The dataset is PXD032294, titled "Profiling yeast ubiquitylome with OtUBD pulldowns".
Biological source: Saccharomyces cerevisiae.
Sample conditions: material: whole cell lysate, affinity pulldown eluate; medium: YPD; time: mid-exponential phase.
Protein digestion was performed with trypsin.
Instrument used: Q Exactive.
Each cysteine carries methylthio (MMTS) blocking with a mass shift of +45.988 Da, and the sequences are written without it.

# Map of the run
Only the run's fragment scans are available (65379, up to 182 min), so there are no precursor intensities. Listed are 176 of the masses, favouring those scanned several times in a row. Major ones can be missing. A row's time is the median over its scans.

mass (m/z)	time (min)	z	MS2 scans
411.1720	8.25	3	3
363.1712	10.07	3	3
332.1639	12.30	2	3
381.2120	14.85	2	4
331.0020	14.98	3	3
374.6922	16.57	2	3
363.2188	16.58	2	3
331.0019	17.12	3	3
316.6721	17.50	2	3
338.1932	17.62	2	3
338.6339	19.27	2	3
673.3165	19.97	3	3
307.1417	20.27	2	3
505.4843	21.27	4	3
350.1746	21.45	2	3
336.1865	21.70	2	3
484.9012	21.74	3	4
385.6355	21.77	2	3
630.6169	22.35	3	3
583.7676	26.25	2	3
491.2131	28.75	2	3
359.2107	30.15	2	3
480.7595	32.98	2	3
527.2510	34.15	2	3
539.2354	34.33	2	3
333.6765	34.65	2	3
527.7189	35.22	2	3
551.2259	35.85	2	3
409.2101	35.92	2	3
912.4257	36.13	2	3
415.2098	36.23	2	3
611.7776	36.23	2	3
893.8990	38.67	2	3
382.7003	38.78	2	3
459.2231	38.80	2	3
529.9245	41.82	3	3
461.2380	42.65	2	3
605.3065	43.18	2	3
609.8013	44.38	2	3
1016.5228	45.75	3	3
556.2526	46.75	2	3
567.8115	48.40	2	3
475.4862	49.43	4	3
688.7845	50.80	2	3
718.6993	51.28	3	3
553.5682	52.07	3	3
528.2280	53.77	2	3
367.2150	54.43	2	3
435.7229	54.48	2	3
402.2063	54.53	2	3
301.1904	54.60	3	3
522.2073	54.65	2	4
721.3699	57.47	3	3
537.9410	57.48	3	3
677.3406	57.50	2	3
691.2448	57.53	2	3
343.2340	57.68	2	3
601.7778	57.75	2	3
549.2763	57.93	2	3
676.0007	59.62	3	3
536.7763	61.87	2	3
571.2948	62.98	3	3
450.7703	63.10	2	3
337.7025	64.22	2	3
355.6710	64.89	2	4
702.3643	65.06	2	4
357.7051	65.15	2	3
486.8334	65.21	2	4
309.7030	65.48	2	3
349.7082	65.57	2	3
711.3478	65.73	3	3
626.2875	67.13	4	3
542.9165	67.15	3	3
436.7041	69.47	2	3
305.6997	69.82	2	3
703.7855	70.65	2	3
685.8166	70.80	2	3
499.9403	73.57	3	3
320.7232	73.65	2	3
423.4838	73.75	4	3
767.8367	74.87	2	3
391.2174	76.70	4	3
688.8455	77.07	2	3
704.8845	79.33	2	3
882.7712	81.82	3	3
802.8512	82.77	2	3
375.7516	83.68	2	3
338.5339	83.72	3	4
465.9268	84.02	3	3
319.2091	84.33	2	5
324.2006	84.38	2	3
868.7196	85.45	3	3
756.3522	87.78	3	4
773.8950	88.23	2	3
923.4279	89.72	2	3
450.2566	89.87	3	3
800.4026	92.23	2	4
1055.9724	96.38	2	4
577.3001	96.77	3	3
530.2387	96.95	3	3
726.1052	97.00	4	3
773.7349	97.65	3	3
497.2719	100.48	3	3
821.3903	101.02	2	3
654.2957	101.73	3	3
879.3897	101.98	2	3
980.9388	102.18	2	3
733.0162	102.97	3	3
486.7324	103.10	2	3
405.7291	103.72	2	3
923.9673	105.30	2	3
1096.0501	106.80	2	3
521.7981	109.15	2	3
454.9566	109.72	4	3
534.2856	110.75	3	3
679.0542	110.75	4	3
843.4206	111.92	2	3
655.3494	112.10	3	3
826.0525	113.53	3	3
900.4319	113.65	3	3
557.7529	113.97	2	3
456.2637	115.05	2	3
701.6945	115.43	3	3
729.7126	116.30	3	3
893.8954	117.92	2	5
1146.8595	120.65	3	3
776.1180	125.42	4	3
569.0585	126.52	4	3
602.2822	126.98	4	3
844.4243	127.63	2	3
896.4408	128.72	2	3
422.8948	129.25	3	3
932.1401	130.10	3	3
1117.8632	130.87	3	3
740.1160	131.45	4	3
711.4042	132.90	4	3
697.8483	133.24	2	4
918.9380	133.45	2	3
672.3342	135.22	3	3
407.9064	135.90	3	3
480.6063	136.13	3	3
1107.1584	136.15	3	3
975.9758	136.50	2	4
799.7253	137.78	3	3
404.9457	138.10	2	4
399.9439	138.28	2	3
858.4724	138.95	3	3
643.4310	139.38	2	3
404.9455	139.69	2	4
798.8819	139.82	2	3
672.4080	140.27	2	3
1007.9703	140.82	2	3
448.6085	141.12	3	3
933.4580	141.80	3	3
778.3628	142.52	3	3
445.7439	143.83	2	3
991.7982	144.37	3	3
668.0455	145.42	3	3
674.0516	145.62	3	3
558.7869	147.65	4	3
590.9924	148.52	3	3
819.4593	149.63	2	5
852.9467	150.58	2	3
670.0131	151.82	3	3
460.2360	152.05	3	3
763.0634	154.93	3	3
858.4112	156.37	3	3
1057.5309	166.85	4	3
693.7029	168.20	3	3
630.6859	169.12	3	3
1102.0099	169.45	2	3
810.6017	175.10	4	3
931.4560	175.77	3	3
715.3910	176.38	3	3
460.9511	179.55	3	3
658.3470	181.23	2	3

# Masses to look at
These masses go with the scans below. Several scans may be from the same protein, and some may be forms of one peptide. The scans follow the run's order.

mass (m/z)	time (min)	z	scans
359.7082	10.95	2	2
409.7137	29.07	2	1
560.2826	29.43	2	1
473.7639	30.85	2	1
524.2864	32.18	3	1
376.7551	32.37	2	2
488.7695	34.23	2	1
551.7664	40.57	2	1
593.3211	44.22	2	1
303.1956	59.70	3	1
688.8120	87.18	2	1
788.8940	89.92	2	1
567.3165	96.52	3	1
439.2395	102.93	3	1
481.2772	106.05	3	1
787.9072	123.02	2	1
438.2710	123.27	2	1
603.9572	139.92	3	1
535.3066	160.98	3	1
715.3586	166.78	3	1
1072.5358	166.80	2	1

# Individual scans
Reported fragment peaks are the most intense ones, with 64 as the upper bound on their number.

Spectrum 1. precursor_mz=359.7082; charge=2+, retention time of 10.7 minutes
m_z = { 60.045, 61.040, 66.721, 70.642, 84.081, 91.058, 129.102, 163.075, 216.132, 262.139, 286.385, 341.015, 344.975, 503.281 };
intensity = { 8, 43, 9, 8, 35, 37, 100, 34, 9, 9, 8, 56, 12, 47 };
Labelled peaks: y5 (503.281) | b2 +KS (216.132) | y1-H2O (129.102) | S immonium (60.045) | K-NH3 immonium (84.081)
Likeliest peptide: KSSPATK, possible, 60% or another sequence or form, possible, 40%

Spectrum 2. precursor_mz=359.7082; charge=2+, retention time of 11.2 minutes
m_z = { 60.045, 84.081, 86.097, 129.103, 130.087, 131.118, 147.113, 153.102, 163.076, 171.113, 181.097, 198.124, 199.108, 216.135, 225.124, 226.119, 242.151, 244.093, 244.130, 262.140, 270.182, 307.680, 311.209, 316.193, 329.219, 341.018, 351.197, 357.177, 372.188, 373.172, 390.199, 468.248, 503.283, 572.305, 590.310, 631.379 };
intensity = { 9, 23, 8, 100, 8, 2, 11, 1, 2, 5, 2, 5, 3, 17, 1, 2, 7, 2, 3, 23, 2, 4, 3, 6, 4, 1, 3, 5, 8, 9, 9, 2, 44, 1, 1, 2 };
Labelled peaks: y1 +K (147.113) | y5 (503.283) | y6 +S (590.310) | b2 +KS (216.135) | b6 (572.305) | y1-H2O (129.103) | y1-NH3 (130.087) | b2-H2O (198.124) | b2-NH3 (199.108) | parent-NH3²⁺ (351.197) | internal SPAT (357.177) | S immonium (60.045) | K-NH3 immonium (84.081)
Likeliest peptide: KSSPATK, likely, 80% or another sequence or form, unlikely, 20%

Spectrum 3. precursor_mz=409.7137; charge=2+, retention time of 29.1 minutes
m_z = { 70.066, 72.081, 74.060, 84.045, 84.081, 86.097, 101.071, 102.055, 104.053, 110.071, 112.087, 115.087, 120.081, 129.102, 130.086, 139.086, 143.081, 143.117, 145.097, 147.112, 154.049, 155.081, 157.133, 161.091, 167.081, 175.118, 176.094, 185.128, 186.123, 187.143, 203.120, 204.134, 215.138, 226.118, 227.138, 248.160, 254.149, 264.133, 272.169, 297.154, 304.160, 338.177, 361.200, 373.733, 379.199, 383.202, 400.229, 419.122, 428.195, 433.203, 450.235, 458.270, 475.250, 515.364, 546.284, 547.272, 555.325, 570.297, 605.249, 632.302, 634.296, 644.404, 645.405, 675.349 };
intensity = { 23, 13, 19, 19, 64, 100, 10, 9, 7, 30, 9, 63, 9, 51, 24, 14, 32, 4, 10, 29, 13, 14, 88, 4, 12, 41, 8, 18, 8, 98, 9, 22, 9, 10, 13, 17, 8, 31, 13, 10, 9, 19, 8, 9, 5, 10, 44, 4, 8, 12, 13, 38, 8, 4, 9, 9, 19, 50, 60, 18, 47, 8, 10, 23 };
Labelled peaks: y1 +R (175.118) | y3 +PQ (400.229) | y5 +SM(ox) (634.296) | b2 +AI (185.128) | y3-NH3 (383.202) | y5-CH4SO (570.297) | b3-H2O (254.149) | a2 (157.133) | P immonium (70.066) | Q-NH3 immonium (84.045) | L/I immonium (86.097) | Q immonium (101.071) | M immonium (104.053) | R-NH3 immonium (112.087)
Likeliest peptide: AISM(ox)PQR, confident, 98%

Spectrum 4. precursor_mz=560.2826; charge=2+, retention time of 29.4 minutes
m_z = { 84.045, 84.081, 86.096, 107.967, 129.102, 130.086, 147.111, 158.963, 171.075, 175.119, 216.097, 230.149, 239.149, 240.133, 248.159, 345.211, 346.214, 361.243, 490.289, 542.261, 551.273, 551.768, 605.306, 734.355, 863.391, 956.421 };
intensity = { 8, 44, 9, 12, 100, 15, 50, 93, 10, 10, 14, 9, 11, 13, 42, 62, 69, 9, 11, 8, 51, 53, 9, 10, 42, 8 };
Labelled peaks: y1 +K (147.111) | y2 +T (248.159) | y3 +L (361.243) | y4 +E (490.289) | y5 +D (605.306) | y6 +E (734.355) | y7 +E (863.391) | y1-H2O (129.102) | y1-NH3 (130.086) | y2-H2O (230.149) | b2-H2O (239.149) | b2-NH3 (240.133) | b8-NH3 (956.421) | parent-H2O²⁺ (551.273) | parent-NH3²⁺ (551.768) | E-H2O immonium (84.045) | K-NH3 immonium (84.081) | L/I immonium (86.096)
Likeliest peptide: QKEEDELTK, confident, 99%

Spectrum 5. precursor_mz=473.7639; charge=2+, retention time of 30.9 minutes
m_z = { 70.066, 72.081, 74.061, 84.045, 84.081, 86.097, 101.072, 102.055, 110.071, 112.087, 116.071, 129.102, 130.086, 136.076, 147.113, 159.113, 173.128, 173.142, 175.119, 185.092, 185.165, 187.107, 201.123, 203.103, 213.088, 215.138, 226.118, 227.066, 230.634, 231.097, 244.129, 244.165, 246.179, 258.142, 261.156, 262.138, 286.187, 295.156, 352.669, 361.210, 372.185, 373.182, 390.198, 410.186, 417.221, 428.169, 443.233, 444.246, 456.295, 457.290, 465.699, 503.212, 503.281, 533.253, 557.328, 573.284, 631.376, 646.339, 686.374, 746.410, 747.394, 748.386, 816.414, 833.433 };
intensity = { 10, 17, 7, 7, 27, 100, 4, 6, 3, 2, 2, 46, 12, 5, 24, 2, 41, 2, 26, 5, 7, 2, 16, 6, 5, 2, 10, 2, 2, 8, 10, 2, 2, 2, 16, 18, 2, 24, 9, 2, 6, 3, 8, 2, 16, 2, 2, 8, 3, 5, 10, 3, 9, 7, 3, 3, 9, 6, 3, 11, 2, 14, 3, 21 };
Labelled peaks: y1 +K (147.113) | y2 +N (261.156) | y3 +E (390.198) | y4 +I (503.281) | y5 +K (631.376) | y6 +D (746.410) | y7 +S (833.433) | y7²⁺ (417.221) | b2 +LS (201.123) | b4 +DK (444.246) | b5 +I (557.328) | b6 +E (686.374) | y1-H2O (129.102) | y1-NH3 (130.086) | y2-NH3 (244.129) | y3-H2O (372.185) | y7-NH3 (816.414) | a2 (173.128) | E-H2O immonium (84.045) | K-NH3 immonium (84.081) | L/I immonium (86.097) | E immonium (102.055)
Likeliest peptide: LSDKIENK, confident, 99%

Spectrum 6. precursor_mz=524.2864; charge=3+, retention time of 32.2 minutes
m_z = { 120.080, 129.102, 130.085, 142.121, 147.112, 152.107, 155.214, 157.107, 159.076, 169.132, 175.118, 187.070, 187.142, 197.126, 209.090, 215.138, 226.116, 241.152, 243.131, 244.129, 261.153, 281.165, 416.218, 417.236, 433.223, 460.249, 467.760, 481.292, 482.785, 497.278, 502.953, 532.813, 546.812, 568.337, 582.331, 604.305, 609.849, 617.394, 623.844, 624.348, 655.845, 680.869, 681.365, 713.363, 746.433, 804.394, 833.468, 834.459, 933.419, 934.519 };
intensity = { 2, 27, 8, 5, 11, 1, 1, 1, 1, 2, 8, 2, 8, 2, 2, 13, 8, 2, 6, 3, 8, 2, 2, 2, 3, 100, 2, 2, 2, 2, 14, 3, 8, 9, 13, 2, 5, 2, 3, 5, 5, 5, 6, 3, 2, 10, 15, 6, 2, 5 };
Labelled peaks: y1 +K (147.112) | y2 +N (261.153) | y11³⁺ (416.218) | b4 (481.292) | b4²⁺ (241.152) | b9²⁺ (482.785) | b10²⁺ +Q (546.812) | b11²⁺ +A (582.331) | b12²⁺ +M(ox) (655.845) | y1-H2O (129.102) | y1-NH3 (130.085) | y2-NH3 (244.129) | b5-NH3²⁺ (281.165) | parent-CH4SO³⁺ (502.953)
Likeliest peptide: RAPRPVVSTQAM(ox)NK, confident, 99%
Probably co-isolated: LTSETQLKK (2+, m/z 524.31): b2 (215.138) | y5 (617.394) | y6 (746.433) | y7 (833.468) | y8 (934.519)

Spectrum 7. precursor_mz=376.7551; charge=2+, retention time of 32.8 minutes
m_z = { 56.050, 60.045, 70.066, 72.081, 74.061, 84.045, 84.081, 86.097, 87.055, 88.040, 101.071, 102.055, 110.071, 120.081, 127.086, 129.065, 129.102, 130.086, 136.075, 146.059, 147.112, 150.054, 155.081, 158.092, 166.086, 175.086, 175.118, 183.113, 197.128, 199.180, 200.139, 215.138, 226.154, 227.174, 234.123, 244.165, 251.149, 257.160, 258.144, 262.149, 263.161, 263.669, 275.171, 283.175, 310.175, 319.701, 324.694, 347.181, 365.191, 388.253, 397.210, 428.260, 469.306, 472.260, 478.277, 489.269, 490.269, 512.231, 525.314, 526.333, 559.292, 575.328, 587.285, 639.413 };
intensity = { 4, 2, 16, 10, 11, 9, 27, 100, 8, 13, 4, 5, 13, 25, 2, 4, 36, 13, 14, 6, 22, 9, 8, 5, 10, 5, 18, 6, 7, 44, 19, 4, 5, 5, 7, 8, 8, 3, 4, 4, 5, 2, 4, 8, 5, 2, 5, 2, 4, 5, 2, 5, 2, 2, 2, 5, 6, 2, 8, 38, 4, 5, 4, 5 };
Labelled peaks: y1 +K (147.112) | y2 +P (244.165) | y4 +PK (469.306) | y5 +G (526.333) | y5²⁺ (263.669) | y6 +I (639.413) | b2 +LI (227.174) | y1-H2O (129.102) | y1-NH3 (130.086) | y2-H2O (226.154) | a2 (199.180) | internal GPK (283.175) | P immonium (70.066) | K-NH3 immonium (84.081) | L/I immonium (86.097)
Likeliest peptide: LIGPKPK, probable, 95%

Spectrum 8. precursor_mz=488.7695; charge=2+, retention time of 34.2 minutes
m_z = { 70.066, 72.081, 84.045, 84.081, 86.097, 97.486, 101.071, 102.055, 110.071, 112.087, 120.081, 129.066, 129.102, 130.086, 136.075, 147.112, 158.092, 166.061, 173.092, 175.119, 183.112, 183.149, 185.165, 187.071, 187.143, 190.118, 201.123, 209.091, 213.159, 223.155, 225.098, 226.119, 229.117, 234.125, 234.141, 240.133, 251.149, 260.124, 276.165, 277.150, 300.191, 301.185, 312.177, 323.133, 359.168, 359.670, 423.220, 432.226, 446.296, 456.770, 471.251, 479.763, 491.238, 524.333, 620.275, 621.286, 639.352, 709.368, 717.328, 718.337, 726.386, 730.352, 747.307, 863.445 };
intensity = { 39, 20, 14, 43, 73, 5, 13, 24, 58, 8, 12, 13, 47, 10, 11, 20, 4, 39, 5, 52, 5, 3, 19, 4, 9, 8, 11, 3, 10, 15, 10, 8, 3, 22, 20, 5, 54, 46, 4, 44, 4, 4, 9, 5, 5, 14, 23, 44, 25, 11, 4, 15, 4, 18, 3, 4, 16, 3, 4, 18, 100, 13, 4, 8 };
Labelled peaks: y1 +R (175.119) | y2 +H (312.177) | y4 +LV (524.333) | y5 +D (639.352) | y6 +S (726.386) | y7 +H (863.445) | y7²⁺ (432.226) | b2 +IH (251.149) | y1-NH3 (158.092) | y7-H2O²⁺ (423.220) | a2 (223.155) | parent-H2O²⁺ (479.763) | internal LV-CO (185.165) | internal DL-CO (201.123) | internal LV (213.159) | internal HS (225.098) | internal DL (229.117) | V immonium (72.081) | L/I immonium (86.097) | H immonium (110.071) | R-NH3 immonium (112.087)
Likeliest peptide: IHSDLVHR, confident, 99%

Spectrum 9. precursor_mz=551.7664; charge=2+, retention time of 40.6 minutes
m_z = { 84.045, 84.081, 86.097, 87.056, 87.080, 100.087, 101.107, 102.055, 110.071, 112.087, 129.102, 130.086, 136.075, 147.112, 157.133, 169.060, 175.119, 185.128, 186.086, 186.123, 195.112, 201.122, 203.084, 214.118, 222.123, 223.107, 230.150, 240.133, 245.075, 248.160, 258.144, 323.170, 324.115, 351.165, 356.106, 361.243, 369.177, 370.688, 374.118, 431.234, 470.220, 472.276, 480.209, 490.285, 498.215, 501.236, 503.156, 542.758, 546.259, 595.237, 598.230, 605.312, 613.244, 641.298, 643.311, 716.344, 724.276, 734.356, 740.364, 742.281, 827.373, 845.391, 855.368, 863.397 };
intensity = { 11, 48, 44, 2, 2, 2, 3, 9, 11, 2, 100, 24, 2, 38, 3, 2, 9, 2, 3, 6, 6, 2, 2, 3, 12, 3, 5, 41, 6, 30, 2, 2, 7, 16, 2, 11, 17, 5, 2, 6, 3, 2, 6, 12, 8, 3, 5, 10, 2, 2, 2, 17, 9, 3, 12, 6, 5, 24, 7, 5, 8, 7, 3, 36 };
Compared with scan 4, the neutral mass is about 17.03 Da lighter. Shared peaks include scan 4's y1, y2, y3, y4, y5, y6 and y7.
Labelled peaks: y1 +K (147.112) | y2 +T (248.160) | y3 +L (361.243) | y4 +E (490.285) | y5 +D (605.312) | y6 +E (734.356) | y7 +E (863.397) | b2 +(pyro)-QK (240.133) | b3 +E (369.177) | b4 +E (498.215) | b5 +D (613.244) | b6 +E (742.281) | b7 +L (855.368) | y1-H2O (129.102) | y1-NH3 (130.086) | y2-H2O (230.150) | y4-H2O (472.276) | y6-H2O (716.344) | y7-H2O (845.391) | b2-H2O (222.123) | b2-NH3 (223.107) | b3-H2O (351.165) | b4-H2O (480.209) | b5-H2O (595.237) | b6-H2O (724.276) | a1 (84.045) | a4 (470.220) | a7 (827.373) | parent-H2O²⁺ (542.758) | internal ED (245.075) | internal KE (258.144) | internal EED-H2O (356.106) | internal EED (374.118) | internal EEDE (503.156) | K-NH3 immonium (84.081) | L/I immonium (86.097) | K immonium (101.107) | E immonium (102.055)
Likeliest peptide: (pyro)-QKEEDELTK, confident, 99%

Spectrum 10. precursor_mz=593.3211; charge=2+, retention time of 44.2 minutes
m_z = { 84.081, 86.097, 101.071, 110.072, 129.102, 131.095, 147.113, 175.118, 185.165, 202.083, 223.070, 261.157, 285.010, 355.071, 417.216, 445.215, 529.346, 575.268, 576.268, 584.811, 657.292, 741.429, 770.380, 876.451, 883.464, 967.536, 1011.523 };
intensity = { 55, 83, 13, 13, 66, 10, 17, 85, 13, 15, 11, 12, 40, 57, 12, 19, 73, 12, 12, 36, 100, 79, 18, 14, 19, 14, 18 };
Labelled peaks: y1 +R (175.118) | y4 +LIQ (529.346) | y6 +PD (741.429) | b2 +SN (202.083) | b4 +SR (445.215) | b6 +PD (657.292) | b7 +L (770.380) | b8 +I (883.464) | b9 +Q (1011.523) | y8-NH3 (967.536) | parent-NH3²⁺ (584.811) | L/I immonium (86.097) | Q immonium (101.071)
Likeliest peptide: SNSRPDLIQR, confident, 99%

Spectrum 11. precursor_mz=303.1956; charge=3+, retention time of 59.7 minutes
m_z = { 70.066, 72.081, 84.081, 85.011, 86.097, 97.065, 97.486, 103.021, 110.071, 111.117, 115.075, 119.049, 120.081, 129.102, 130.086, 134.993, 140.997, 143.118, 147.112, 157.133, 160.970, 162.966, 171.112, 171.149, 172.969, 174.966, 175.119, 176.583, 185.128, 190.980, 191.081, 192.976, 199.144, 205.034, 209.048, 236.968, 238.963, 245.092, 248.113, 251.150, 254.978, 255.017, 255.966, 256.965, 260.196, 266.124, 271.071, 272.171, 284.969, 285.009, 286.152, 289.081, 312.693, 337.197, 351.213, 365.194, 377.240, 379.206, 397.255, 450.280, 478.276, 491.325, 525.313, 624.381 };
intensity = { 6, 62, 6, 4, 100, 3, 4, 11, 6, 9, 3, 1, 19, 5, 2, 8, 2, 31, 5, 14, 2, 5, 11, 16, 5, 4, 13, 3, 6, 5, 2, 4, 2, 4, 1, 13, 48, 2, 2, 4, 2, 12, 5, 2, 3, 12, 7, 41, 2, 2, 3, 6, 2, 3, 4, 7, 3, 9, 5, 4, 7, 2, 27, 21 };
Labelled peaks: y1 +K (147.112) | y2 +L (260.196) | y3 +H (397.255) | y5 +GA (525.313) | y6 +V (624.381) | y6²⁺ (312.693) | b2 +LA (185.128) | y1-H2O (129.102) | y1-NH3 (130.086) | y4-H2O (450.280) | a2 (157.133) | internal GAH (266.124) | internal VGAH (365.194) | internal GAHL (379.206) | V immonium (72.081) | K-NH3 immonium (84.081) | L/I immonium (86.097) | H immonium (110.071)
Likeliest peptide: LAVVGAHLK, confident, 99%

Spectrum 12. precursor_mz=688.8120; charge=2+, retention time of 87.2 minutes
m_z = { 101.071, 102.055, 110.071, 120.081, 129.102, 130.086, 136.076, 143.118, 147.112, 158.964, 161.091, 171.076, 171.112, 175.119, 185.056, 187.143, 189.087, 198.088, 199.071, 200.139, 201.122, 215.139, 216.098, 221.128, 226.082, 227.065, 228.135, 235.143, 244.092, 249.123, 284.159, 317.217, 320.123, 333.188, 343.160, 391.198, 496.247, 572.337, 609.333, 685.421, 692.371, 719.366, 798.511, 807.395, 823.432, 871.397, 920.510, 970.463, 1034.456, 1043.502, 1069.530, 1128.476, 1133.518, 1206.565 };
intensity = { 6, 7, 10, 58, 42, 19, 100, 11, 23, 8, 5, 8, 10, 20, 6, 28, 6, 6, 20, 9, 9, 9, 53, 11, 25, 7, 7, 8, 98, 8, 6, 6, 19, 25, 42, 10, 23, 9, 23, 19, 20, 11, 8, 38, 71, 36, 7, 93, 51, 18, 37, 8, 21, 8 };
Labelled peaks: y1 +R (175.119) | y3 +SA (333.188) | y4 +Y (496.247) | y5 +L (609.333) | y7 +DM(ox) (871.397) | y8 +Y (1034.456) | y9 +V (1133.518) | b2 +NE (244.092) | b3 +V (343.160) | y6-CH4SO (692.371) | y7-CH4SO (807.395) | y8-CH4SO (970.463) | y9-CH4SO (1069.530) | b2-H2O (226.082) | b2-NH3 (227.065) | a2 (216.098) | E immonium (102.055) | Y immonium (136.076)
Likeliest peptide: NEVYDM(ox)LYSAR, confident, 99%

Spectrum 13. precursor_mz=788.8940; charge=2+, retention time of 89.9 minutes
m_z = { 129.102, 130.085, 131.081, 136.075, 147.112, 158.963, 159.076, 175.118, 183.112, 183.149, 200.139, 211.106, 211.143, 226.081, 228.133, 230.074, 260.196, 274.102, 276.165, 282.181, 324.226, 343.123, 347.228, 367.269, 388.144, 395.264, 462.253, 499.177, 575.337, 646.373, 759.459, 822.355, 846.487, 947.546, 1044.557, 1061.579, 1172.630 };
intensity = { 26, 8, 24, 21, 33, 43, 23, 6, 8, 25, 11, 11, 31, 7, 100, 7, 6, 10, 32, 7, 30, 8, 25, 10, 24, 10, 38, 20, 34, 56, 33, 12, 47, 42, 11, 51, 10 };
Labelled peaks: y1 +K (147.112) | y2 +L (260.196) | y3 +S (347.228) | y4 +D (462.253) | y5 +L (575.337) | y6 +A (646.373) | y7 +L (759.459) | y8 +S (846.487) | y10 +NT (1061.579) | b2 +SA (159.076) | b3 +D (274.102) | b4 +N (388.144) | y1-H2O (129.102) | y1-NH3 (130.085) | y10-NH3 (1044.557) | b5-NH3 (499.177) | a2 (131.081) | internal DN (230.074)
Likeliest peptide: SADNQNTSLALDSLK, confident, 99%

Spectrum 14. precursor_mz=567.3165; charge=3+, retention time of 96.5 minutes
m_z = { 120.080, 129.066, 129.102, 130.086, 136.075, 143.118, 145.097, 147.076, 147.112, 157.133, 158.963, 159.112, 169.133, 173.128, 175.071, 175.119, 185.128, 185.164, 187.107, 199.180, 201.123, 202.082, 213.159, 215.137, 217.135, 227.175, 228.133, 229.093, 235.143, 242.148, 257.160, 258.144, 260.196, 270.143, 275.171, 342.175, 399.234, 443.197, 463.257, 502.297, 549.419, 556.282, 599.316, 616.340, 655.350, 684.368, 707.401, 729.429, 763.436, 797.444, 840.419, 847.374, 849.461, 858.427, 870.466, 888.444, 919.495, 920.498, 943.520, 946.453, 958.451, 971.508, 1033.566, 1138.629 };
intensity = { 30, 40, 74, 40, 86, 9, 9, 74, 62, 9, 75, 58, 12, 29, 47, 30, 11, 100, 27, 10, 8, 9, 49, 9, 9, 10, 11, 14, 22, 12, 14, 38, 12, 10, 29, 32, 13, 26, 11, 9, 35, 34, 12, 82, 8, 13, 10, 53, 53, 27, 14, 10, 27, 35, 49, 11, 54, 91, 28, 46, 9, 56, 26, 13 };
Labelled peaks: y1 +K (147.112) | y2 +Q (275.171) | y4 +NL (502.297) | y5 +N (616.340) | y6 +I (729.429) | y13²⁺ (763.436) | b2 +SS (175.071) | b8 (858.427) | b9 +L (971.508) | y1-H2O (129.102) | y1-NH3 (130.086) | y2-H2O (257.160) | y2-NH3 (258.144) | y5-NH3 (599.316) | b3-H2O (270.143) | b8-H2O (840.419) | a2 (147.076) | a9 (943.520) | internal INN (342.175) | internal LER (399.234)
Likeliest peptide: SSLERPTSLINNLQK, confident, 99%

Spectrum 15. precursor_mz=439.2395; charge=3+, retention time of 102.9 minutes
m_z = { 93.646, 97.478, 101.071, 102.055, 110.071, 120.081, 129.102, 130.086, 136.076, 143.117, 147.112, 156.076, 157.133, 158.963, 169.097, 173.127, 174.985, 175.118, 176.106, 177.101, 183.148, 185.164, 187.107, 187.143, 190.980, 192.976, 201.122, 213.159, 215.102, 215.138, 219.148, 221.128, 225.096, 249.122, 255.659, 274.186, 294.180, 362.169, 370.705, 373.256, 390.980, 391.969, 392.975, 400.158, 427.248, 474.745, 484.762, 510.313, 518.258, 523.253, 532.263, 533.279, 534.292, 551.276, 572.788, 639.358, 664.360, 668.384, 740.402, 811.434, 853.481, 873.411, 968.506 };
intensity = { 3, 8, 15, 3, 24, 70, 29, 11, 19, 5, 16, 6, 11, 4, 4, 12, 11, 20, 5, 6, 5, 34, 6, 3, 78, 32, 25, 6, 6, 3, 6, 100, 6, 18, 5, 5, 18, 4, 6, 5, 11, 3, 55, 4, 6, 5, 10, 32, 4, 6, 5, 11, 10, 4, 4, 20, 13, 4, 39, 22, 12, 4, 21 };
Labelled peaks: y1 +R (175.118) | y2 +V (274.186) | y3 +V (373.256) | y4 +H (510.313) | y4²⁺ (255.659) | y5 +E (639.358) | y6 +T (740.402) | y6²⁺ (370.705) | y7 +L (853.481) | y7²⁺ (427.248) | y8 +D (968.506) | y8²⁺ (484.762) | y9²⁺ +V (534.292) | b2 +TF (249.122) | a2 (221.128) | internal VD-CO (187.107) | internal LT-CO (187.143) | internal VD (215.102) | internal LT (215.138) | internal FVD (362.169) | E immonium (102.055) | H immonium (110.071) | F immonium (120.081)
Likeliest peptide: TFVDLTEHVVR, confident, 99%

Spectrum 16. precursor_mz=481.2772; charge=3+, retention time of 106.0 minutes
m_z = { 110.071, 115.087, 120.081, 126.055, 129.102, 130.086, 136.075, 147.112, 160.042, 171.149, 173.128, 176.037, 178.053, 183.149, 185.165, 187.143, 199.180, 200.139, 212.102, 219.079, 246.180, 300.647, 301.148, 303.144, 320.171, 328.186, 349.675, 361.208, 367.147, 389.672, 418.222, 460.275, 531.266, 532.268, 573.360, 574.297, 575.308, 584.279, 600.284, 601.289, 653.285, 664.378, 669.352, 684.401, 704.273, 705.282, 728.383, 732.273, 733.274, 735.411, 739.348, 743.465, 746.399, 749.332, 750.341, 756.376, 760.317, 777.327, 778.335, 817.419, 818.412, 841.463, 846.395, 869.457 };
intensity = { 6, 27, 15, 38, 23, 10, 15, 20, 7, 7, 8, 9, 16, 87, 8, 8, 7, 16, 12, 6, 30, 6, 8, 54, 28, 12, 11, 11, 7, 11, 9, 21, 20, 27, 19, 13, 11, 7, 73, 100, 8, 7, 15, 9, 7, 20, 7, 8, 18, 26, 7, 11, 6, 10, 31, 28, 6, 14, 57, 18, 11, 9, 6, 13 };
Labelled peaks: y1 +K (147.112) | y2 +V (246.180) | y3 +D (361.208) | y4 +V (460.275) | y5 +L (573.360) | y7 +GL (743.465) | b3 +NFR (418.222) | b7 (756.376) | b8 +L (869.457) | y1-H2O (129.102) | y1-NH3 (130.086) | b7-NH3 (739.348) | a7 (728.383) | a8 (841.463) | F immonium (120.081)
Likeliest peptide: NFRPSPGLLVDVK, confident, 99%

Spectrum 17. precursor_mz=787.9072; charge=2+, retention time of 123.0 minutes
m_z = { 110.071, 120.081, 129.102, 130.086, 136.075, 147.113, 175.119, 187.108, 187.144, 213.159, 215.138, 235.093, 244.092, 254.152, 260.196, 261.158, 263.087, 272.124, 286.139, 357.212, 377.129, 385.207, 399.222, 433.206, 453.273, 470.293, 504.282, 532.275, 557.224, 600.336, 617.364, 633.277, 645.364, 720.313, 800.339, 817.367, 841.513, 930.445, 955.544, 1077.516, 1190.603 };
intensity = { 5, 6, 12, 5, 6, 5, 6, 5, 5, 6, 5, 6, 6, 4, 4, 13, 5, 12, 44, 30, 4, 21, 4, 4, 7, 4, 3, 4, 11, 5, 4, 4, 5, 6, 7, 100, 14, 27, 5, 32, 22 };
Labelled peaks: y1 +K (147.113) | y2 +N (261.158) | y5 +NEE (633.277) | y6 +S (720.313) | y7 +P (817.367) | y8 +L (930.445) | y9 +F (1077.516) | y10 +L (1190.603) | b3 +LGD (286.139) | b4 +V (385.207) | b6 +LF (645.364) | y1-H2O (129.102) | y1-NH3 (130.086) | y7-NH3 (800.339) | a4 (357.212) | a6 (617.364) | internal VL (213.159) | internal NE (244.092) | internal GDV (272.124) | F immonium (120.081)
Likeliest peptide: LGDVLFLPSNEENK, confident, 99%

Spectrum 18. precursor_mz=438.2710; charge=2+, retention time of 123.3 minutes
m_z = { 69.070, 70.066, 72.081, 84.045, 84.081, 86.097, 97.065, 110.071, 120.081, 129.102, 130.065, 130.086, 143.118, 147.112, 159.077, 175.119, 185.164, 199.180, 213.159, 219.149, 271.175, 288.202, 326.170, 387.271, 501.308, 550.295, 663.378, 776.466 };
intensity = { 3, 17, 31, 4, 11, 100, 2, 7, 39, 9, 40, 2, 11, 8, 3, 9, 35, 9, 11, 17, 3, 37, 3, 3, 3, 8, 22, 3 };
Labelled peaks: y1 +R (175.119) | y2 +I (288.202) | y4 +FD (550.295) | y5 +I (663.378) | y6 +I (776.466) | b2 +VI (213.159) | y2-NH3 (271.175) | a2 (185.164) | V immonium (72.081) | L/I immonium (86.097) | F immonium (120.081)
Likeliest peptide: VIIFDIR, confident, 99%

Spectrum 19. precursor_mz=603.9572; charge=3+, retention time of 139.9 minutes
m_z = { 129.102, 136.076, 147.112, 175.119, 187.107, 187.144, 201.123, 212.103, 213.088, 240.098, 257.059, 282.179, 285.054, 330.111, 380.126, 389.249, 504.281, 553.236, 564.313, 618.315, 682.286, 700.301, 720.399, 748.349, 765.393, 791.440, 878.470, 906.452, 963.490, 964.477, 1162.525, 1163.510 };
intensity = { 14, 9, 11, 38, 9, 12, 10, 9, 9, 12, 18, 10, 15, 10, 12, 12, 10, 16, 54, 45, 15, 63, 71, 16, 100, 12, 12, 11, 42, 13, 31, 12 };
Labelled peaks: y1 +R (175.119) | y4 +FLE (564.313) | y6 +GV (720.399) | y7 +A (791.440) | y9 +GD (963.490) | b5 (553.236) | b6 +F (700.301) | b6-H2O (682.286)
Likeliest peptide: HQGETFFGDAGVFLER, confident, 99%

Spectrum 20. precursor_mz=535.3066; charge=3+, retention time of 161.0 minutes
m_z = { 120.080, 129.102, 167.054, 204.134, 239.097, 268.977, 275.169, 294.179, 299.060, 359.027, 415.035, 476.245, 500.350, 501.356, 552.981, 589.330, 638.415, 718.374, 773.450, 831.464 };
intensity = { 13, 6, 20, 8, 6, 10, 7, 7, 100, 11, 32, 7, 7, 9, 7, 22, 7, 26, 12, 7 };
Labelled peaks: y2 +GK (204.134) | y3 +A (275.169) | y5 +NS (476.245) | y6 +I (589.330) | y8 +AL (773.450) | b6 (718.374) | b7 +I (831.464) | y1-H2O (129.102) | F immonium (120.080)
Likeliest peptide: KLFDDVIALINSAGK, probable, 90%

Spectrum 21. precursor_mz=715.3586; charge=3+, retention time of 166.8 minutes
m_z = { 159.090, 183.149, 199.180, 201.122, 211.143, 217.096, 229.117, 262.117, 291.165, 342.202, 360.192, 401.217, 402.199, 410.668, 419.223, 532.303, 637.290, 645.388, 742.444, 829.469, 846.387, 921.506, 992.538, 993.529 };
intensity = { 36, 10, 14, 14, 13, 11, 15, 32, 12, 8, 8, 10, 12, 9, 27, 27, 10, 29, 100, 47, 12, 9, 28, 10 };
Labelled peaks: y3 +SGK (291.165) | y4 +Q (419.223) | y5 +I (532.303) | y6 +I (645.388) | y7 +P (742.444) | y8 +S (829.469) | y9 +Y (992.538) | b2 +FN (262.117) | b5 +FDL (637.290) | y4-H2O (401.217) | y4-NH3 (402.199) | internal PI-CO (183.149) | internal DL-CO (201.122) | internal PI (211.143) | internal DL (229.117) | internal DLL (342.202) | W immonium (159.090)
Likeliest peptide: FNFDLLDWTYSPIIQSGK, confident, 99%

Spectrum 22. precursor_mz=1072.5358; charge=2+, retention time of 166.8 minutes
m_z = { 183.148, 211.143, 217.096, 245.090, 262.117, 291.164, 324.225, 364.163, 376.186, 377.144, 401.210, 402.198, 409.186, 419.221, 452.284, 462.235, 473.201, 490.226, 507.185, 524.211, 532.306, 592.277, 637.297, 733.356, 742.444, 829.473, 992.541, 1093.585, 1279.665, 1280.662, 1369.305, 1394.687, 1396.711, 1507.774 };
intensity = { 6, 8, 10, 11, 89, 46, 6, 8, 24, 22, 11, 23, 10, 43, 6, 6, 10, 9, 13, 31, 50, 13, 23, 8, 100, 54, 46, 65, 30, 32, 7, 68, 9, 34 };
The same neutral mass as scan 21, at another charge and at about the same time. The peaks in common include that scan's b2, b5, y3, y4, y5, y7, y8 and y9.
Labelled peaks: y3 +SGK (291.164) | y4 +Q (419.221) | y5 +I (532.306) | y7 +PI (742.444) | y8 +S (829.473) | y9 +Y (992.541) | y10 +T (1093.585) | y11 +W (1279.665) | y12 +D (1394.687) | y13 +L (1507.774) | b2 +FN (262.117) | b3 +F (409.186) | b4 +D (524.211) | b5 +L (637.297) | y4-H2O (401.210) | y4-NH3 (402.198) | b2-NH3 (245.090) | b4-NH3 (507.185) | b6-NH3 (733.356) | internal PI-CO (183.148) | internal PI (211.143) | internal PII (324.225) | internal FDL (376.186) | internal NFD (377.144) | internal PIIQ (452.284) | internal NFDL (490.226) | y11 isotope (1280.662)
Likeliest peptide: FNFDLLDWTYSPIIQSGK, confident, 99%

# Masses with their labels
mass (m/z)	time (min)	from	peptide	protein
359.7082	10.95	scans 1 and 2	KSSPATK (uncertain)	SPT16, if the peptide is right
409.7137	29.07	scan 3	AISM(ox)PQR	YHR131C
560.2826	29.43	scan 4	QKEEDELTK	BUG1
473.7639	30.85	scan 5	LSDKIENK	SPT16
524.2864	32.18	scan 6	RAPRPVVSTQAM(ox)NK	YPL245W
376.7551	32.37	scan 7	LIGPKPK	DUR1,2
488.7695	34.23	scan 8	IHSDLVHR	YHR131C
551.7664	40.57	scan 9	(pyro)-QKEEDELTK	BUG1
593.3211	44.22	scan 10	SNSRPDLIQR	YHR131C
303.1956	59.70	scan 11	LAVVGAHLK	DUR1,2
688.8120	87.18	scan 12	NEVYDM(ox)LYSAR	DUR1,2
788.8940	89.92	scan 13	SADNQNTSLALDSLK	IML1
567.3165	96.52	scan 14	SSLERPTSLINNLQK	YPL245W
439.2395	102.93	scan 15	TFVDLTEHVVR	YAP1801
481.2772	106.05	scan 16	NFRPSPGLLVDVK	DUR1,2
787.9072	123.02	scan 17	LGDVLFLPSNEENK	DUR1,2
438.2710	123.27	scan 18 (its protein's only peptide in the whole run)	VIIFDIR	VPS15 (rests on one peptide)
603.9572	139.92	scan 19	HQGETFFGDAGVFLER	DUR1,2
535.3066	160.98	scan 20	KLFDDVIALINSAGK	SPT16
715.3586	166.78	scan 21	FNFDLLDWTYSPIIQSGK	SPT16
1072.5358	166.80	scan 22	FNFDLLDWTYSPIIQSGK	SPT16

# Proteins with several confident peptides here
- Scans 3, 8 and 10: 3 peptides of PH domain-containing protein YHR131C (YHR131C, P38835). These scans cover residues 195-202, 354-363 and 509-515 of its 850 residues.
- Scans 5, 20, 21 and 22: 3 peptides of FACT complex subunit SPT16 (SPT16, P32558). These scans cover residues 115-129, 217-224 and 248-265 of its 1035 residues. Scans 1 and 2 may belong here too.
- Scans 6 and 14: 2 peptides of Uncharacterized protein YPL245W (YPL245W, Q12179). These scans cover residues 21-34 and 138-152 of its 454 residues.
- Scans 7, 11, 12, 16, 17 and 19: 6 peptides of Urea amidolyase (DUR1,2, P32528). These scans cover residues 495-503, 816-831, 978-990, 1225-1238, 1302-1308 and 1571-1581 of its 1835 residues.